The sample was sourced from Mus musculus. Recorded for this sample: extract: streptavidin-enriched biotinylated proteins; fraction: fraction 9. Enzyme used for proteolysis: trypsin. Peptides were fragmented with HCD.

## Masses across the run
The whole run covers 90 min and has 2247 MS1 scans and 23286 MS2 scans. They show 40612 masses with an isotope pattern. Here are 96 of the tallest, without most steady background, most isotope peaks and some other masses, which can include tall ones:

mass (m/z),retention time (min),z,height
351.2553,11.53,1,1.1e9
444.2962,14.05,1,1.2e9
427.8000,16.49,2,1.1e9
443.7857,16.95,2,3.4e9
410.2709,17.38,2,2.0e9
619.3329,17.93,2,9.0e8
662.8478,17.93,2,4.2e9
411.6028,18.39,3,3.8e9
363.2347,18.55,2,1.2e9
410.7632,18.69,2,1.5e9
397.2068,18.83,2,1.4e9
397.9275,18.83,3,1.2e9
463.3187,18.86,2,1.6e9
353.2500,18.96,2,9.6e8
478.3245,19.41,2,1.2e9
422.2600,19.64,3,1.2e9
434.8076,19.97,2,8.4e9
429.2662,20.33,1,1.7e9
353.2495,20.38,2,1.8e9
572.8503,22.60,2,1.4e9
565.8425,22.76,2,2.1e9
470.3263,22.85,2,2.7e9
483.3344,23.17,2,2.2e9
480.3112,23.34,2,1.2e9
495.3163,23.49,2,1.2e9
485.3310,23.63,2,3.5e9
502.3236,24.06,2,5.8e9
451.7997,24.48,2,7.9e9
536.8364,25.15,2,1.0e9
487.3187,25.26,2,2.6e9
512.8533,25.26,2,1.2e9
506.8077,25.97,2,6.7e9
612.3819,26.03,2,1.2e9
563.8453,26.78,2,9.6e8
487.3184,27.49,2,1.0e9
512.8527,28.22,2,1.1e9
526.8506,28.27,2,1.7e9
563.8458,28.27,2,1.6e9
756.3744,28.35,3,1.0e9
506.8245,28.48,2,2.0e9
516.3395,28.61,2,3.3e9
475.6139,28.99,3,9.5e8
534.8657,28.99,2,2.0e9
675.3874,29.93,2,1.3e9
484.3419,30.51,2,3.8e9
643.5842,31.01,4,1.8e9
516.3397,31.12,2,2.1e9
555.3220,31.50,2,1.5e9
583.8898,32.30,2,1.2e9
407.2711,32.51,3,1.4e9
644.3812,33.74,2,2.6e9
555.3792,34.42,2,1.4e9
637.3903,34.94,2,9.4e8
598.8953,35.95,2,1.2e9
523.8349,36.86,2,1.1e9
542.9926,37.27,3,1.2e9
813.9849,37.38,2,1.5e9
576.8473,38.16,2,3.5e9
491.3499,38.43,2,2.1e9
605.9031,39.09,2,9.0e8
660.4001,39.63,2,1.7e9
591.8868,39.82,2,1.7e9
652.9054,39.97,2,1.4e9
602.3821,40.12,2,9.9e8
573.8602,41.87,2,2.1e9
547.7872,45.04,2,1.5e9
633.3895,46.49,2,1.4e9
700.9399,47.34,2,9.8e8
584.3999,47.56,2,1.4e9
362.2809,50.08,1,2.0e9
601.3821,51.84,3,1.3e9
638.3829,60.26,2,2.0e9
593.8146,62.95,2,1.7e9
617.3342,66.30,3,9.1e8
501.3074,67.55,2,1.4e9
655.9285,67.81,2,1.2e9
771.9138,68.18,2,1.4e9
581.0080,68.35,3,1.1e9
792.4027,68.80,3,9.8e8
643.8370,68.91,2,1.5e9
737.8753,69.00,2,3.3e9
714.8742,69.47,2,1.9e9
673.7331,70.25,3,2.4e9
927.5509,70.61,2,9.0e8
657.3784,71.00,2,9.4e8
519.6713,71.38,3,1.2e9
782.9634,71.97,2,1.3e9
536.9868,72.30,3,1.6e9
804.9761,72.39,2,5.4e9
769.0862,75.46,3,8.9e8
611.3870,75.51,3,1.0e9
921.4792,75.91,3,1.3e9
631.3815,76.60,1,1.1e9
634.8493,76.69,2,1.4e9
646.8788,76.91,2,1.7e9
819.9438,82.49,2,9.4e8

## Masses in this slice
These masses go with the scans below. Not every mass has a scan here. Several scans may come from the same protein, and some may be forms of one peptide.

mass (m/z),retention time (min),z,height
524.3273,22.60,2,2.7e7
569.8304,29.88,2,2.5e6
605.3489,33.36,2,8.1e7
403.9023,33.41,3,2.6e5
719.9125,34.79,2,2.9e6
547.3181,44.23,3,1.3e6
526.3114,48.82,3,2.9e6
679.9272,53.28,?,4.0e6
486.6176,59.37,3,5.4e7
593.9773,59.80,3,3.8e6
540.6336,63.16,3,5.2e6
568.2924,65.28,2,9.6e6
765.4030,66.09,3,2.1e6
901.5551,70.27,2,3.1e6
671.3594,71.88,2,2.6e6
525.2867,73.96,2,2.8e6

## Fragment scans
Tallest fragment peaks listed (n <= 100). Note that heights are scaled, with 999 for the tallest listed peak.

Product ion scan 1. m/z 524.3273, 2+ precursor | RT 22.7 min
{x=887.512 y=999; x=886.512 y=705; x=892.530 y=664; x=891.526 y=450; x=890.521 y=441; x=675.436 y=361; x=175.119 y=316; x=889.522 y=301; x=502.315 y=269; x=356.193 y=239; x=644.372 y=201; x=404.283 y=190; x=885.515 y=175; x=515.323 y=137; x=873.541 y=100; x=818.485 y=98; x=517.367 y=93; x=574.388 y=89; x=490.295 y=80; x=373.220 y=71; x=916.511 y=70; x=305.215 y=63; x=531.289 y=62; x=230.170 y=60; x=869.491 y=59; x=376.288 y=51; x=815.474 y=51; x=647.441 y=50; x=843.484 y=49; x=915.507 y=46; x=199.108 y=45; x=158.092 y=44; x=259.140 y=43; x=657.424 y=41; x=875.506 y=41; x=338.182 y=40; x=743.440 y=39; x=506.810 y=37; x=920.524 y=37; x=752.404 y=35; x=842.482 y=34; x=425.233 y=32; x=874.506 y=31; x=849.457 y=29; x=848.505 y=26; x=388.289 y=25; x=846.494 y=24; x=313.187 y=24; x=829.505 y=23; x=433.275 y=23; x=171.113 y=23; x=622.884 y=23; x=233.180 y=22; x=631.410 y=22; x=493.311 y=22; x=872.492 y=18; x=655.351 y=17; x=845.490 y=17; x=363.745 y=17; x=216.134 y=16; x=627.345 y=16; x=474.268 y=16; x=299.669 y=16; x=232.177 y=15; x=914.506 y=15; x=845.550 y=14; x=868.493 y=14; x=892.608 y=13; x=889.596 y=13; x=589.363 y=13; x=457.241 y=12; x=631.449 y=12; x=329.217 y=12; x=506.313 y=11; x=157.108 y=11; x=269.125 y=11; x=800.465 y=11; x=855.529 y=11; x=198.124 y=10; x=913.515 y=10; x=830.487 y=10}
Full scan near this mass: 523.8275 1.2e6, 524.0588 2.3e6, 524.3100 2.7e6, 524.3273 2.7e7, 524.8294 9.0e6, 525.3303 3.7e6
Match: (tmtpro)-VLGTPTR
Chance of being right: 0.98
Other possibilities: nothing close
Source protein: Glycogen synthase kinase-3 alpha (Gsk3a, Q2NL51) (or a close relative)
Fragment annotation:
mz,ion
157.11,y1-18
158.09,y1-17
175.12,y1
259.14,y2-17
305.22,intact tag
356.19,y3-17
373.22,y3
376.29,a1
404.28,b1
457.24,y4-17
474.27,y4
515.32,p-18^2+
517.37,b2
531.29,y5
574.39,b3
627.35,y6-17
644.37,y6
647.44,a4
657.42,b4-18
675.44,b4
855.53,b6-18
873.54,b6

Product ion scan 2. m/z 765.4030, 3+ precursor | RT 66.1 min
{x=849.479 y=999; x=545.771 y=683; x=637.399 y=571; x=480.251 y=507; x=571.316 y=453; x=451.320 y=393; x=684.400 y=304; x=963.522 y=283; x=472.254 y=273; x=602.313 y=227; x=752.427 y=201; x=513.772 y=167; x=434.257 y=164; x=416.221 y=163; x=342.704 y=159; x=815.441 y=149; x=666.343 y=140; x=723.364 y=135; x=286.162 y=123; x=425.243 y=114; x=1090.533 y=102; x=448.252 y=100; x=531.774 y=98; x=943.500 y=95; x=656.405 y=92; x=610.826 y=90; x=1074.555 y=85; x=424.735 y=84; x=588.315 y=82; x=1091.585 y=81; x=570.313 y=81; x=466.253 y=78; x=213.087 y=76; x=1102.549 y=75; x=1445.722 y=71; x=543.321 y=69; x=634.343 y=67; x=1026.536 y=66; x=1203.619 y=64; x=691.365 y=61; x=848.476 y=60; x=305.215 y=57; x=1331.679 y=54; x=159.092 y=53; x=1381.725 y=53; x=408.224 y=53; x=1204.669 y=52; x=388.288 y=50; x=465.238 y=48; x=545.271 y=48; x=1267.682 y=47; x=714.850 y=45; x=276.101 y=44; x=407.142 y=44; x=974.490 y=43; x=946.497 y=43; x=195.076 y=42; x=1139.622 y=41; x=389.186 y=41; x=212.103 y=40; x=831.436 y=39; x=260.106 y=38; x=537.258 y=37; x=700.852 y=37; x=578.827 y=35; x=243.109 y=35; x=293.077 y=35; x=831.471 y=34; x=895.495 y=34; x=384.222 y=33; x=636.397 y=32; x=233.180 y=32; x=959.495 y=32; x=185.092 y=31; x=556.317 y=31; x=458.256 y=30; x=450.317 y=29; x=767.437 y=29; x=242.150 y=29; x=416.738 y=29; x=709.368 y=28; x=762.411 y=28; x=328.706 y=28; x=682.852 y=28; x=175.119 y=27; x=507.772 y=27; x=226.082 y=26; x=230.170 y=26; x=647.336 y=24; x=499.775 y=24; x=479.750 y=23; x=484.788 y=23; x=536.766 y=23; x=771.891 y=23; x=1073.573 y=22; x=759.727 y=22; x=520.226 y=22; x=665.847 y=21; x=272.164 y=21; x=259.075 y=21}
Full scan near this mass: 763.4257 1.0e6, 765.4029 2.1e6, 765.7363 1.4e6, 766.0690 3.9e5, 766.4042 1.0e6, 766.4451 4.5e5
Match: (tmtpro)-EHIMQM(ox)LQNPDWK(tmtpro)
Chance of being right: 0.65
Other possibilities: (tmtpro)-EHIM(ox)QMLQNPDWK(tmtpro) (0.30)
Source protein: Importin-5 (Ipo5, Q8BKC5)
Fragment annotation for the first candidate:
mz,ion
159.09,imm. W
185.09,PD-28 internal
212.10,NP internal
213.09,PD internal
242.15,LQ internal
243.11,QN internal
260.11,MQ internal
276.10,QM(ox) internal
286.16,b2^2+
305.22,intact tag
342.70,b3^2+
389.19,QM(ox)L internal
407.14,MQM(ox) internal
408.22,b4^2+
425.24,y4^2+
434.26,b1
451.32,y1
472.25,b5^2+
520.23,IMQM(ox) internal
536.77,b6-18^2+
537.26,b6-17^2+
543.32,a2
545.77,b6^2+
571.32,b2
602.31,b7^2+
637.40,y2
656.41,a3
666.34,b8^2+
684.40,b3
714.85,b9-17^2+
723.36,b9^2+
752.43,y3
759.73,p-17^3+
771.89,b10^2+
815.44,b4
831.47,y4-18
849.48,y4
943.50,b5
946.50,y5-17
963.52,y5
1026.54,b6-64
1073.57,y6-18
1074.56,y6-17
1090.53,b6
1091.59,y6
1139.62,b7-64
1203.62,b7
1204.67,y7
1267.68,b8-64
1331.68,b8
1381.73,b9-64
1445.72,b9

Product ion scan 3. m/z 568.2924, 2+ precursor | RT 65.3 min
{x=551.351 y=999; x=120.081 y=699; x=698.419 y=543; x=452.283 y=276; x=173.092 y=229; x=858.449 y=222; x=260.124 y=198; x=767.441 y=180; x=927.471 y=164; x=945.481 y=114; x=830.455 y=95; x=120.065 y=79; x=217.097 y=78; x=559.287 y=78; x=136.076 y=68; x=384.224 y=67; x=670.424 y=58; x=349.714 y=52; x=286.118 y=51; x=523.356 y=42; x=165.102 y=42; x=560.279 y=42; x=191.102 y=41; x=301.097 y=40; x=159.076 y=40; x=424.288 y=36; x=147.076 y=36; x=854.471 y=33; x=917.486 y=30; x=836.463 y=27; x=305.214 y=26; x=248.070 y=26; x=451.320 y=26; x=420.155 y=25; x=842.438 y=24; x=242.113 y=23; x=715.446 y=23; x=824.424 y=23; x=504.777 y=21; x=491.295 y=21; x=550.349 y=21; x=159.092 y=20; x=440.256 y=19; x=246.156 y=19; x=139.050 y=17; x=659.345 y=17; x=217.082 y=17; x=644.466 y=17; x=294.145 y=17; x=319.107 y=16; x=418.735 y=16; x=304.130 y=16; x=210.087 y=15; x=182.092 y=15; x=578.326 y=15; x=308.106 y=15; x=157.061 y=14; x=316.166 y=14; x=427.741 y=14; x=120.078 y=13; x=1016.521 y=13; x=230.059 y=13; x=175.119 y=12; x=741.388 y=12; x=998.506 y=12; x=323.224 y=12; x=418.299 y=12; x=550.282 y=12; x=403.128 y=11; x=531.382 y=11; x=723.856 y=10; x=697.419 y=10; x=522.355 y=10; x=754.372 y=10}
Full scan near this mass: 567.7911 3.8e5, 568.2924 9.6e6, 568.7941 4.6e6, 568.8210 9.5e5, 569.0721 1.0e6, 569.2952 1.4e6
Match: (tmtpro)-FVFC(cam)SAT
Chance of being right: 0.98
Other possibilities: nothing close
Source protein: Protein SCAI (Scai, Q8C8N2)
Fragment annotation:
mz,ion
120.07,y1
120.08,imm. F
159.08,SA internal
173.09,y2-18
191.10,y2
230.06,C(cam)S-18 internal
248.07,C(cam)S internal
260.12,y3-18
301.10,C(cam)SA-18 internal
305.21,intact tag
308.11,FC(cam) internal
319.11,C(cam)SA internal
420.16,y4-18
424.29,a1
452.28,b1
523.36,a2
551.35,b2
559.29,p-18^2+
670.42,a3
698.42,b3
830.46,a4
858.45,b4
917.49,a5
927.47,b5-18
945.48,b5
998.51,b6-18
1016.52,b6

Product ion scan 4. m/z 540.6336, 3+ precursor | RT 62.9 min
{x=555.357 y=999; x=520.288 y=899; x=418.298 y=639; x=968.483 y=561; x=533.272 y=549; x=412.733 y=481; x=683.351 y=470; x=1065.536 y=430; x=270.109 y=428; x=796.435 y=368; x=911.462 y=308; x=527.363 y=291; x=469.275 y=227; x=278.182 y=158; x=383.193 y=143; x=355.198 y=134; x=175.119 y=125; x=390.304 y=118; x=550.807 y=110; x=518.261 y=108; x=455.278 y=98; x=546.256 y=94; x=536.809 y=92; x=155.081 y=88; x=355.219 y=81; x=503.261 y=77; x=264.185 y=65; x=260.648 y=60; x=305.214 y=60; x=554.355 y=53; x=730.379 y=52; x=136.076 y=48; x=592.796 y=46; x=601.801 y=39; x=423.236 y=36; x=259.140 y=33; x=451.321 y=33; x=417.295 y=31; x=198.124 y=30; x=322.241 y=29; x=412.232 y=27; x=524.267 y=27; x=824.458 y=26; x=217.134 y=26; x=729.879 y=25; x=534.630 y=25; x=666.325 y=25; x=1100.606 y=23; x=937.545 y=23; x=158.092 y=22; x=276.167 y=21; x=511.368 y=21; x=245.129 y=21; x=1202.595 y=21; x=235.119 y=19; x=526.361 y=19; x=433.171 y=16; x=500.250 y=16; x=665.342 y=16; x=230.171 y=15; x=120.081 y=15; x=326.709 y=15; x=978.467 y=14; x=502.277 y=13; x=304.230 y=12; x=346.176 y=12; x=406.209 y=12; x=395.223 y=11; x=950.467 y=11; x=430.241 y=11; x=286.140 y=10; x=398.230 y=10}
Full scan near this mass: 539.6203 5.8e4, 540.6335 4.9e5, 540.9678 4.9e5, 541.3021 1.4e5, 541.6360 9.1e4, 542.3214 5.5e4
Match: (tmtpro)-LHPGDLYPFTR
Chance of being right: 0.99
Other possibilities: nothing close
Source protein: Protein SCAI (Scai, Q8C8N2)
Fragment annotation:
mz,ion
120.08,imm. F
136.08,imm. Y
155.08,PG internal
158.09,y1-17
175.12,y1
217.13,PF-28 internal
235.12,HP internal
245.13,PF internal
259.14,y2-17
260.65,y4^2+
270.11,PGD internal
276.17,y2
278.18,b2^2+
286.14,GDL internal
305.21,intact tag
326.71,b3^2+
346.18,PFT internal
355.22,b4^2+
383.19,PGDL internal
390.30,a1
406.21,y3-17
412.73,b5^2+
418.30,b1
423.24,y3
469.28,b6^2+
502.28,y4-18
503.26,y4-17
520.29,y4
524.27,y9-18^2+
527.36,a2
533.27,y9^2+
534.63,p-18^3+
546.26,PGDLY internal
550.81,b7^2+
555.36,b2
592.80,y10-18^2+
601.80,y10^2+
665.34,y5-18
666.33,y5-17
683.35,y5
796.44,y6
824.46,b5
911.46,y7
937.55,b6
950.47,y8-18
968.48,y8
1065.54,y9
1100.61,b7
1202.60,y10

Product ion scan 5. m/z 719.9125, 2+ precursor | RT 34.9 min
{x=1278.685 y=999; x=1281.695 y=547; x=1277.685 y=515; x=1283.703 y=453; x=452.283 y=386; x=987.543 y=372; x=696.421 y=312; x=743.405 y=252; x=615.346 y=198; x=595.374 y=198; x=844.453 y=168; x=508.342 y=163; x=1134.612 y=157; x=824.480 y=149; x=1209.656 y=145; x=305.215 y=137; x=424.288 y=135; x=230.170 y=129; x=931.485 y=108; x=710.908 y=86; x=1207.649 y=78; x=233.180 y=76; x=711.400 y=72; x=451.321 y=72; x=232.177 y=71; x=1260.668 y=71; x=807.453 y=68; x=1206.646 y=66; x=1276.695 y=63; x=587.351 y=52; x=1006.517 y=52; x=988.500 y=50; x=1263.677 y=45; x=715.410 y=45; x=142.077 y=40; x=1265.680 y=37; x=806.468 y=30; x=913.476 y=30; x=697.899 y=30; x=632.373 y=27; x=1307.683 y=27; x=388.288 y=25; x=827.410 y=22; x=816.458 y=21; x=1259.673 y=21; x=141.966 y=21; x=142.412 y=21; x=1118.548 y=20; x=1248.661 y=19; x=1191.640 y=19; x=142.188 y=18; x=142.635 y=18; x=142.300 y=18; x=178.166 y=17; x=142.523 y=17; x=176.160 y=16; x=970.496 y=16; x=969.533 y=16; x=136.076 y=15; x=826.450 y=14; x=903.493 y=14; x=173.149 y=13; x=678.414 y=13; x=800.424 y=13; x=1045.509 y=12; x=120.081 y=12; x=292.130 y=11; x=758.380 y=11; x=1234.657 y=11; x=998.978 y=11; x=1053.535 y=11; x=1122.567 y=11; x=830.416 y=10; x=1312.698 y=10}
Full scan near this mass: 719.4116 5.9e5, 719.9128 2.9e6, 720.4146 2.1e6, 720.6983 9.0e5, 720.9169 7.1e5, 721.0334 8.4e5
Match: (tmtpro)-FYQTSGK(tmtpro)
Chance of being right: 0.99
Other possibilities: nothing close
Source protein: Ceramide synthase 2 (Cers2, Q924Z4)
Fragment annotation:
mz,ion
120.08,imm. F
136.08,imm. Y
292.13,YQ internal
305.22,intact tag
424.29,a1
451.32,y1
452.28,b1
508.34,y2
587.35,a2
595.37,y3
615.35,b2
678.41,y4-18
696.42,y4
710.91,p-18^2+
711.40,p-17^2+
715.41,a3
743.41,b3
806.47,y5-18
807.45,y5-17
816.46,a4
824.48,y5
826.45,b4-18
844.45,b4
903.49,a5
913.48,b5-18
931.49,b5
969.53,y6-18
970.50,b6-18
987.54,y6
988.50,b6

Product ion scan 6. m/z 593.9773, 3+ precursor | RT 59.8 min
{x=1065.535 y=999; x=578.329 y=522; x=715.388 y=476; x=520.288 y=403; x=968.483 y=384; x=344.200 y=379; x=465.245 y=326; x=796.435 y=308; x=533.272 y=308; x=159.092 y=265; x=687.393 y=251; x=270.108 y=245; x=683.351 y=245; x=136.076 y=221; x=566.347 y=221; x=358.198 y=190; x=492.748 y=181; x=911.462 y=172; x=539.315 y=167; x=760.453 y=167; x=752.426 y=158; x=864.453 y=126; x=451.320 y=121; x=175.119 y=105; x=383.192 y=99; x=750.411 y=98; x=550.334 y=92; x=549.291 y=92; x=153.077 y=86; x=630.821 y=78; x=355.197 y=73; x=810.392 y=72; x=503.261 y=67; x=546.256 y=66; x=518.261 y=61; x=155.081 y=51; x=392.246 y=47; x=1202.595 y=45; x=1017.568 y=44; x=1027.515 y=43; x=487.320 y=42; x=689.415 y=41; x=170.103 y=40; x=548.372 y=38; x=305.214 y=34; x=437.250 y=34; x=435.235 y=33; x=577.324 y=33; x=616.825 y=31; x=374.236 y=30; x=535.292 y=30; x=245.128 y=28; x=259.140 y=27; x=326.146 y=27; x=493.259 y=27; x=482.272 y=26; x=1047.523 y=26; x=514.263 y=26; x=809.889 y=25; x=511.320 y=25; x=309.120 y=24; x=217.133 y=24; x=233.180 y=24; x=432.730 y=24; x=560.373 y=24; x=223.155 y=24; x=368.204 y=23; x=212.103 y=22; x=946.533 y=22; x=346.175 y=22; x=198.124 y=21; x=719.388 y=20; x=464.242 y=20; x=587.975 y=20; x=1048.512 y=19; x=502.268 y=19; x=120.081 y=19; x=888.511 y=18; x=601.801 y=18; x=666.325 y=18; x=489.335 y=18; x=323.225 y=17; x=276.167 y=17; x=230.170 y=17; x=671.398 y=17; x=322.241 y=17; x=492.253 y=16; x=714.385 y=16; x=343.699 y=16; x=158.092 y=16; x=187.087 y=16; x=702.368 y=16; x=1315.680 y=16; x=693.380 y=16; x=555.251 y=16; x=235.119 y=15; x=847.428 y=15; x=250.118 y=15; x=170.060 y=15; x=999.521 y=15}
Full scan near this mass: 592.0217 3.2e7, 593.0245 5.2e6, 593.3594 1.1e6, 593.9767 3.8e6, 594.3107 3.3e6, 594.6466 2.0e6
Relative to scan 4, the neutral mass is about 160.03 Da heavier. Shared peaks include that scan's y5, y6, y7, y8, y9, y9^2+, y10 and y10^2+. Moved by the same mass, divided by the ion's charge: scan 4's b1 to 578.33 (b2 here), b2 to 715.39 (b3 here), b2^2+ to 358.20 (b3^2+ here), b4^2+ to 435.24 (b5^2+ here), b5^2+ to 492.75 (b6^2+ here).
Match: (tmtpro)-C(cam)LHPGDLYPFTR
Chance of being right: 0.99
Other possibilities: nothing close
Source protein: Protein SCAI (Scai, Q8C8N2)
Fragment annotation:
mz,ion
120.08,imm. F
136.08,imm. Y
155.08,PG internal
158.09,y1-17
175.12,y1
217.13,PF-28 internal
235.12,HP internal
245.13,PF internal
259.14,y2-17
270.11,PGD internal
276.17,y2
305.21,intact tag
346.18,PFT internal
358.20,b3^2+
383.19,PGDL internal
435.24,b5^2+
437.25,a1
465.25,b1
492.75,b6^2+
503.26,y4-17
520.29,y4
533.27,y9^2+
546.26,PGDLY internal
549.29,b7^2+
550.33,a2
578.33,b2
587.98,p-18^3+
601.80,y10^2+
630.82,b8^2+
666.33,y5-17
683.35,y5
687.39,a3
715.39,b3
796.44,y6
911.46,y7
968.48,y8
1047.52,y9-18
1048.51,y9-17
1065.54,y9
1202.60,y10
1315.68,y11

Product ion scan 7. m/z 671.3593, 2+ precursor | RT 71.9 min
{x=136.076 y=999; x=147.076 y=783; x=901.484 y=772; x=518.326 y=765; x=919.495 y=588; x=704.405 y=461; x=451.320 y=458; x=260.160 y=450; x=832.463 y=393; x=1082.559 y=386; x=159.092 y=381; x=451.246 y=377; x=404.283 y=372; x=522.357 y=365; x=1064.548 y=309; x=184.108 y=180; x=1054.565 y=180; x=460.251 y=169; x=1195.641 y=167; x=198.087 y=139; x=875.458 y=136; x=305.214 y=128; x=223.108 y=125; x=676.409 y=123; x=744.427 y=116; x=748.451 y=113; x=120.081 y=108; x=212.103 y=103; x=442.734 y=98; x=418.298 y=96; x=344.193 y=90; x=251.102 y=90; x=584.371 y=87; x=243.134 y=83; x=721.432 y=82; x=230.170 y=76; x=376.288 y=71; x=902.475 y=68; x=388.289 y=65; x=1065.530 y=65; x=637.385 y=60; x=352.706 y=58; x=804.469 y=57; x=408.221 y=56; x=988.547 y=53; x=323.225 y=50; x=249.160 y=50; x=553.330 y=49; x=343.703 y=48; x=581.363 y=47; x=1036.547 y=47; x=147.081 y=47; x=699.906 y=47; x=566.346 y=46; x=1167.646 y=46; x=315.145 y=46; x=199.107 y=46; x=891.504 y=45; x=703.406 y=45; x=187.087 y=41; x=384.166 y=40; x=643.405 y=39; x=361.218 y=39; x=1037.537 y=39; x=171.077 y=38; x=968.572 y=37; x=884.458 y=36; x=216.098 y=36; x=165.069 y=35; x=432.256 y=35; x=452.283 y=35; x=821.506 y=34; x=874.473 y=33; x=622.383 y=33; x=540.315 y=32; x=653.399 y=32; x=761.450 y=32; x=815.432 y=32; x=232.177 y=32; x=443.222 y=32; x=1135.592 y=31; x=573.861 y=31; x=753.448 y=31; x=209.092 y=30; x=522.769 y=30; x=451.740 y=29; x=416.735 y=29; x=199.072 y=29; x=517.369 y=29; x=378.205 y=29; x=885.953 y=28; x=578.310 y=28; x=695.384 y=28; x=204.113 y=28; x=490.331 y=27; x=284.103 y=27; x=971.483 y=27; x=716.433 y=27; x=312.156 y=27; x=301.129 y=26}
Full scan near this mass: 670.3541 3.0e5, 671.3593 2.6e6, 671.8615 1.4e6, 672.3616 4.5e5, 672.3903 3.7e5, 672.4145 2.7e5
Match: (tmtpro)-VNWQSYLQ
Chance of being right: 0.99
Other possibilities: nothing close
Source protein: V-type proton ATPase subunit H (Atp6v1h, Q8BVE3)
Fragment annotation:
mz,ion
136.08,imm. Y
147.08,y1
159.09,imm. W
198.09,QS-18 internal
216.10,QS internal
223.11,SY-28 internal
243.13,y2-17
251.10,SY internal
260.16,y2
301.13,NW internal
305.21,intact tag
315.15,WQ internal
376.29,a1
404.28,b1
490.33,a2
518.33,b2
676.41,a3
704.41,b3
804.47,a4
815.43,b4-17
832.46,b4
891.50,a5
901.48,b5-18
902.48,b5-17
919.50,b5
1054.57,a6
1064.55,b6-18
1065.53,b6-17
1082.56,b6
1167.65,a7
1195.64,b7

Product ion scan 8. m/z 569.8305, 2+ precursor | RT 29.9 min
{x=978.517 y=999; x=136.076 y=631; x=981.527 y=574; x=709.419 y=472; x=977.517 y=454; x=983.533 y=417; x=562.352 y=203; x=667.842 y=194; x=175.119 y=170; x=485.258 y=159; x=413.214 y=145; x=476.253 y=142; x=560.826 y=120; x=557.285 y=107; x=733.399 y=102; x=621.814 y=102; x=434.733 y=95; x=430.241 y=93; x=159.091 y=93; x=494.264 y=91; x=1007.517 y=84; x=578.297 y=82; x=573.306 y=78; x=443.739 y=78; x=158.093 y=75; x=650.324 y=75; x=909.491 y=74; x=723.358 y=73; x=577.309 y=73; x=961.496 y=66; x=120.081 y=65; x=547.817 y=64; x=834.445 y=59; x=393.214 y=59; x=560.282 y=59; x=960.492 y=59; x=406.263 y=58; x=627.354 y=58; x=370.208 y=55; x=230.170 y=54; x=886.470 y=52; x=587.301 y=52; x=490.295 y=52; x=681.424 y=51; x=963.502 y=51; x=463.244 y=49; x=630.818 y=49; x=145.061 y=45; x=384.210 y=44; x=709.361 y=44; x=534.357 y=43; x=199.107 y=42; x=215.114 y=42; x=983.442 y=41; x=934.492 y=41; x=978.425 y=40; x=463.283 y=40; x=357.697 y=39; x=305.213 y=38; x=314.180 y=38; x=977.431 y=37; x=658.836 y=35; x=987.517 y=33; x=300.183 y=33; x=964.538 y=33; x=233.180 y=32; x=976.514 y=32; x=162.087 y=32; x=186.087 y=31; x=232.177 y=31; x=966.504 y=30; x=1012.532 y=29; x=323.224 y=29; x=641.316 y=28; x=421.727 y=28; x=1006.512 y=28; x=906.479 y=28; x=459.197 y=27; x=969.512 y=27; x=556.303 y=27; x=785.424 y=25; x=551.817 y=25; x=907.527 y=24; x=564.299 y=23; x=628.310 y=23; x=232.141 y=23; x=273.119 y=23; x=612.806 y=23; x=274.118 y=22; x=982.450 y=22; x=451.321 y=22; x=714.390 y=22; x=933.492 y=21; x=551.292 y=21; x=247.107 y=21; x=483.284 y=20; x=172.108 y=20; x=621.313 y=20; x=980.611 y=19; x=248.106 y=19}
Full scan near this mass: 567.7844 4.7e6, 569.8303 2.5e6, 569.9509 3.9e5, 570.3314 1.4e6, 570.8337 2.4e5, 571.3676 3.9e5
Match: (tmtpro)-TGVFPTGR
Chance of being right: 0.98
Other possibilities: nothing close
Source protein: Protein SCAI (Scai, Q8C8N2)
Fragment annotation:
mz,ion
120.08,imm. F
158.09,y1-17
175.12,y1
215.11,y2-17
232.14,y2
305.21,intact tag
406.26,b1
413.21,y4-17
430.24,y4
463.28,b2
534.36,a3
560.28,y5-17
560.83,p-18^2+
562.35,b3
577.31,y5
681.42,a4
709.42,b4
733.40,y7
907.53,b6
964.54,b7

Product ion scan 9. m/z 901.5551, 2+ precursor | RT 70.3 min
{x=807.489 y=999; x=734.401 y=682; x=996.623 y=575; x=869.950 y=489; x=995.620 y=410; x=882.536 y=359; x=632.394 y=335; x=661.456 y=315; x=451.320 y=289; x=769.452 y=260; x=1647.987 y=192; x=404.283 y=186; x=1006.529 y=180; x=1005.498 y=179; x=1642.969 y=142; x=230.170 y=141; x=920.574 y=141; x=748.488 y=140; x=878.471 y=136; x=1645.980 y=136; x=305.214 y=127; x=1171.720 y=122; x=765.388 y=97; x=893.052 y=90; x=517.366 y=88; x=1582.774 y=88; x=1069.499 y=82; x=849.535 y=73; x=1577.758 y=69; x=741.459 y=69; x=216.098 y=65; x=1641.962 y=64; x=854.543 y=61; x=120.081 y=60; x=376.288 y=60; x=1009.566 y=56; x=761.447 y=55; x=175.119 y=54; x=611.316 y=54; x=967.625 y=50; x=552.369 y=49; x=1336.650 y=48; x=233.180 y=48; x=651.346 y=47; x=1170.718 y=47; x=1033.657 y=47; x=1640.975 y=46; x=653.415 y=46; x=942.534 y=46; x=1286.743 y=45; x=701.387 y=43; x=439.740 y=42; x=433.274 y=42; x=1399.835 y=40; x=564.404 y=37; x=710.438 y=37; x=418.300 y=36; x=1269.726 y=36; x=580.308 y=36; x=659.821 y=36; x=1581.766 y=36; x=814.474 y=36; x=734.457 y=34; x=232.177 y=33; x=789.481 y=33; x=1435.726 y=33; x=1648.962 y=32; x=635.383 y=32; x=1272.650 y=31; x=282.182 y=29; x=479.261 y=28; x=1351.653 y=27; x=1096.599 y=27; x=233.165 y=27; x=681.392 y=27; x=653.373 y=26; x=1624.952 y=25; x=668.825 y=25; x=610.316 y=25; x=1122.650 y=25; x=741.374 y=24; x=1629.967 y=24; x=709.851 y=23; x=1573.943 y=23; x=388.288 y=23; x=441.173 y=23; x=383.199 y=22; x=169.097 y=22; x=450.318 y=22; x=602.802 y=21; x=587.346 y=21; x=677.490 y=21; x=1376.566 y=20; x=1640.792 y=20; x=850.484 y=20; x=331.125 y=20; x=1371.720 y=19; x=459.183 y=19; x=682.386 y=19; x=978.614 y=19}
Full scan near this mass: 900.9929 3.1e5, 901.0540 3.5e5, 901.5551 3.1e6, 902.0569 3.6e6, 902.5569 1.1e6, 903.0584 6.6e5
Match: (tmtpro)-VLDHLIPGTTK(tmtpro)
Chance of being right: 0.99
Other possibilities: nothing close
Source protein: Mitochondrial inner membrane protein Mpv17 (Mpv17, P19258)
Fragment annotation:
mz,ion
305.21,intact tag
376.29,a1
404.28,b1
451.32,y1
479.26,LDHL internal
517.37,b2
552.37,y2
632.39,b3
653.42,y3
710.44,y4
741.46,a4
769.45,b4
789.48,y5-18
807.49,y5
854.54,a5
882.54,b5
920.57,y6
967.63,a6
995.62,b6
1033.66,y7
1170.72,y8

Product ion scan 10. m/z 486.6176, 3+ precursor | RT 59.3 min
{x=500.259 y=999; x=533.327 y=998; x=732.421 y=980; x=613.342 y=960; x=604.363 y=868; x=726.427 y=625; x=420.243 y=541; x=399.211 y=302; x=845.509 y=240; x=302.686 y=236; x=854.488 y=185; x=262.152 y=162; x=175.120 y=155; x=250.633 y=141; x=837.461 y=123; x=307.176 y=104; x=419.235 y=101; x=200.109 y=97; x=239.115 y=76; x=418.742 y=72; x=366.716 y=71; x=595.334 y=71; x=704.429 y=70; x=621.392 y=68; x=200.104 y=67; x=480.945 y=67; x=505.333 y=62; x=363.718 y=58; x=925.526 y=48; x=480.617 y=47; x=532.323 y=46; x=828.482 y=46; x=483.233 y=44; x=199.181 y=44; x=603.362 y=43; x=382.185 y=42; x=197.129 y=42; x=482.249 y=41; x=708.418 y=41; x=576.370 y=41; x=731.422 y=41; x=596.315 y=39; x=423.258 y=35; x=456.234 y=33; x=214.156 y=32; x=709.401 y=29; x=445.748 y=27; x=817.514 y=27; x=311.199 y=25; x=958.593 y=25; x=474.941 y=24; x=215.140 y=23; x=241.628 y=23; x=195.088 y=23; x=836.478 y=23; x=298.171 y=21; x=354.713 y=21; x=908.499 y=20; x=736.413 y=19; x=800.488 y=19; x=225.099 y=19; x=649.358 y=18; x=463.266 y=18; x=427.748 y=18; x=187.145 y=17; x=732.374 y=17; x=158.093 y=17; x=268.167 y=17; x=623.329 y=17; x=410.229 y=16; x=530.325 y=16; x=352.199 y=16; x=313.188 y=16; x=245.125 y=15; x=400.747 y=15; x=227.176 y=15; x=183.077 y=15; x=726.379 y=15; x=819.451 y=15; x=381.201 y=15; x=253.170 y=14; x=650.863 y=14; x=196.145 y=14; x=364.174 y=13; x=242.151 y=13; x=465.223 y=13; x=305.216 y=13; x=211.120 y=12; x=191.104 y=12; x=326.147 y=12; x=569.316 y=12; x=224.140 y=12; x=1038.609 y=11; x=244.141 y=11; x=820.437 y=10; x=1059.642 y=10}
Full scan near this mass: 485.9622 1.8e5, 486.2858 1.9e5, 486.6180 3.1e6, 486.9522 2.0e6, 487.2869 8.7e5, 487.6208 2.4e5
Match: (tmtpro)-DIAQLLTHSR
Chance of being right: 0.99
Other possibilities: nothing close
Source protein: Protein SCAI (Scai, Q8C8N2)
Fragment annotation:
mz,ion
158.09,y1-17
175.12,y1
187.15,LT-28 internal
191.10,y3-18^2+
197.13,LT-18 internal
199.18,LL-28 internal
200.10,AQ internal
200.11,y3^2+
211.12,TH-28 internal
214.16,QL-28 internal
215.14,LT internal
225.10,HS internal
227.18,LL internal
239.12,TH internal
241.63,y4-18^2+
242.15,QL internal
244.14,y2-18
245.13,y2-17
250.63,y4^2+
262.15,y2
298.17,y5-18^2+
305.22,intact tag
307.18,y5^2+
313.19,IAQ internal
326.15,THS internal
352.20,LTH internal
354.71,y6-18^2+
363.72,y6^2+
381.20,y3-18
382.19,y3-17
399.21,y3
418.74,y7-18^2+
419.24,y7-17^2+
420.24,b1
427.75,y7^2+
463.27,y8^2+
480.62,p-18^3+
480.95,p-17^3+
482.25,y4-18
483.23,y4-17
500.26,y4
505.33,a2
533.33,b2
576.37,a3
595.33,y5-18
596.32,y5-17
604.36,b3
613.34,y5
704.43,a4
708.42,y6-18
709.40,y6-17
726.43,y6
732.42,b4
817.51,a5
828.48,b5-17
836.48,y7-18
837.46,y7-17
845.51,b5
854.49,y7
908.50,y8-17
925.53,y8
958.59,b6
1038.61,y9
1059.64,b7

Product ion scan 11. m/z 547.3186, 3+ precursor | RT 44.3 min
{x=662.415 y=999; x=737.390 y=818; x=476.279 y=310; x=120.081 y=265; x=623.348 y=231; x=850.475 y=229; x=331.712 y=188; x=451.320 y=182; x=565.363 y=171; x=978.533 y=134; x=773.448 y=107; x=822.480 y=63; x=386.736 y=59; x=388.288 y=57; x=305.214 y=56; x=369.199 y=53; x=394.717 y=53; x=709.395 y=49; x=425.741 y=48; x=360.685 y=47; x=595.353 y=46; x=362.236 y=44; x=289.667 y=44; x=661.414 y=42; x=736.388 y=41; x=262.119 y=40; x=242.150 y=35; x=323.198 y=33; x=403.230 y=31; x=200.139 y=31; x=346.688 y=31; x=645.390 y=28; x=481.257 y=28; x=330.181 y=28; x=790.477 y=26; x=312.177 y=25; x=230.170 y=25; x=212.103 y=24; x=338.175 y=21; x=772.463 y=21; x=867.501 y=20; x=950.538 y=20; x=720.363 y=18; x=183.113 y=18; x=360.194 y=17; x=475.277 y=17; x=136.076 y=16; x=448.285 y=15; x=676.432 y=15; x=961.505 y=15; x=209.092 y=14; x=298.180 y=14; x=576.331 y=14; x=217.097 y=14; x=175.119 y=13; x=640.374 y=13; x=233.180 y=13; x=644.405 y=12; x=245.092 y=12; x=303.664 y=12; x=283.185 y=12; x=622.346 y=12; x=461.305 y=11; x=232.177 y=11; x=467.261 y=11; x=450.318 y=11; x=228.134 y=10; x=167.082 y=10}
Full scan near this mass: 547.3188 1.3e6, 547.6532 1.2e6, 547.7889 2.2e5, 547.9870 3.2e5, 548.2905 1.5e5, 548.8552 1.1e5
Match: (tmtpro)-GNFNIQPNK(tmtpro)
Chance of being right: 0.99
Other possibilities: nothing close
Source protein: NADH-cytochrome b5 reductase 1 (Cyb5r1, Q9DB73)
Fragment annotation:
mz,ion
120.08,imm. F
200.14,NI-28 internal
212.10,PN internal
228.13,NI internal
242.15,IQ internal
262.12,NF internal
283.19,y2^2+
305.21,intact tag
323.20,y3-17^2+
331.71,y3^2+
362.24,b1
448.29,a2
451.32,y1
476.28,b2
565.36,y2
595.35,a3
623.35,b3
644.41,y3-18
645.39,y3-17
662.42,y3
709.40,a4
720.36,b4-17
737.39,b4
772.46,y4-18
773.45,y4-17
790.48,y4
822.48,a5
850.48,b5
950.54,a6
961.51,b6-17
978.53,b6

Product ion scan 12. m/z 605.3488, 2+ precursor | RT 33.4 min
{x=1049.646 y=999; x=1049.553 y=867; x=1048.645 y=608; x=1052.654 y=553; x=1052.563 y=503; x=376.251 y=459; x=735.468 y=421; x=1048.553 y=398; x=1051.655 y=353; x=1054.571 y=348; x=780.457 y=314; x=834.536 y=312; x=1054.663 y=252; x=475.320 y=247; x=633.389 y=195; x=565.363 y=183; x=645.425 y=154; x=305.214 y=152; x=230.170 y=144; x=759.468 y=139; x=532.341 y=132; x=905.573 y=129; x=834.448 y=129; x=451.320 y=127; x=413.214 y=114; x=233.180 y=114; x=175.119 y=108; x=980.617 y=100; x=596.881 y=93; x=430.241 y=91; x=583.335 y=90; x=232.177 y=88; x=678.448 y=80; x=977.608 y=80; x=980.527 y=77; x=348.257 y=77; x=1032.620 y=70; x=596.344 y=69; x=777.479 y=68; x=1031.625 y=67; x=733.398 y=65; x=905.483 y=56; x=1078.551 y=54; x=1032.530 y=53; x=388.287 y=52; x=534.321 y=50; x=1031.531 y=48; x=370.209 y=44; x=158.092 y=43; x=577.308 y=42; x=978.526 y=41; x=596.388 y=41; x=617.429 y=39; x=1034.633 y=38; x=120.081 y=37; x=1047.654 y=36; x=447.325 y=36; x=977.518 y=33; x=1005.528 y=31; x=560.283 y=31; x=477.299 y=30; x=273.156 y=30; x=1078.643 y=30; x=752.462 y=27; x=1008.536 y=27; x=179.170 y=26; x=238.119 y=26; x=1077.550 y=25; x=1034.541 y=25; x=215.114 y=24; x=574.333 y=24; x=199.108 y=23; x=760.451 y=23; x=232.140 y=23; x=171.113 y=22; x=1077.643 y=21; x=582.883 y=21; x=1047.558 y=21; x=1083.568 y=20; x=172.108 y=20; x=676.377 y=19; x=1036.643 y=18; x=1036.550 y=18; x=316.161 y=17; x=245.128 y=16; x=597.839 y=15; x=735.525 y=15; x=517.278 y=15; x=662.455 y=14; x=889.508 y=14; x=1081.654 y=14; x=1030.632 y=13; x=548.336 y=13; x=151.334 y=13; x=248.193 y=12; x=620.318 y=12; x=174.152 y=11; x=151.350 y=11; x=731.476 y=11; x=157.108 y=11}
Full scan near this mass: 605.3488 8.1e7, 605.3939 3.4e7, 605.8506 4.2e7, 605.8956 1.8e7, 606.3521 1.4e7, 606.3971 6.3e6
Relative to scan 8, this peptide measures about 71.04 Da heavier. Shared peaks include that scan's y1, y2, y4, y5 and y7. Shifted by that mass: that scan's b1 to 477.30 (b2 here), b2 to 534.32 (b3 here), b3 to 633.39 (b4 here), b4 to 780.46 (b5 here).
Match: (tmtpro)-ATGVFPTGR
Chance of being right: 0.99
Other possibilities: nothing close
Source protein: Protein SCAI (Scai, Q8C8N2)
Fragment annotation:
mz,ion
120.08,imm. F
157.11,y1-18
158.09,y1-17
175.12,y1
215.11,y2-17
232.14,y2
305.21,intact tag
316.16,y3-17
348.26,a1
376.25,b1
413.21,y4-17
430.24,y4
477.30,b2
534.32,b3
560.28,y5-17
577.31,y5
596.34,p-18^2+
633.39,b4
676.38,y6
733.40,y7
752.46,a5
780.46,b5
834.45,y8

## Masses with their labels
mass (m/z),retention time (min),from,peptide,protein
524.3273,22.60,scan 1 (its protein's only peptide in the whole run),(tmtpro)-VLGTPTR,Gsk3a (or a close relative) (rests on one peptide)
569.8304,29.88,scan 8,(tmtpro)-TGVFPTGR,Scai
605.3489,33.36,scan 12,(tmtpro)-ATGVFPTGR,Scai
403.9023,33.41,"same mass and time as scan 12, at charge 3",(tmtpro)-ATGVFPTGR,Scai
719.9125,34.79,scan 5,(tmtpro)-FYQTSGK(tmtpro),Cers2
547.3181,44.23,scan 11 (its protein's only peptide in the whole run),(tmtpro)-GNFNIQPNK(tmtpro),Cyb5r1 (rests on one peptide)
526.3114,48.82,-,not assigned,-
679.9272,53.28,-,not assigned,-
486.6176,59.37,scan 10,(tmtpro)-DIAQLLTHSR,Scai
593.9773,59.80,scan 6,(tmtpro)-C(cam)LHPGDLYPFTR,Scai
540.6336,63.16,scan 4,(tmtpro)-LHPGDLYPFTR,Scai
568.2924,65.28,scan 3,(tmtpro)-FVFC(cam)SAT,Scai
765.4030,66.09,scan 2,(tmtpro)-EHIMQM(ox)LQNPDWK(tmtpro) (site uncertain),Ipo5
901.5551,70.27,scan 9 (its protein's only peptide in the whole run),(tmtpro)-VLDHLIPGTTK(tmtpro),Mpv17 (rests on one peptide)
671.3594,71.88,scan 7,(tmtpro)-VNWQSYLQ,Atp6v1h
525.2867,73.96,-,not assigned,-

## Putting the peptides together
- Scans 3, 4, 6, 8, 10 and 12: 6 peptides of Protein SCAI (Scai, Q8C8N2). These scans cover residues 369-377, 415-426, 513-522 and 544-550 of its 606 residues.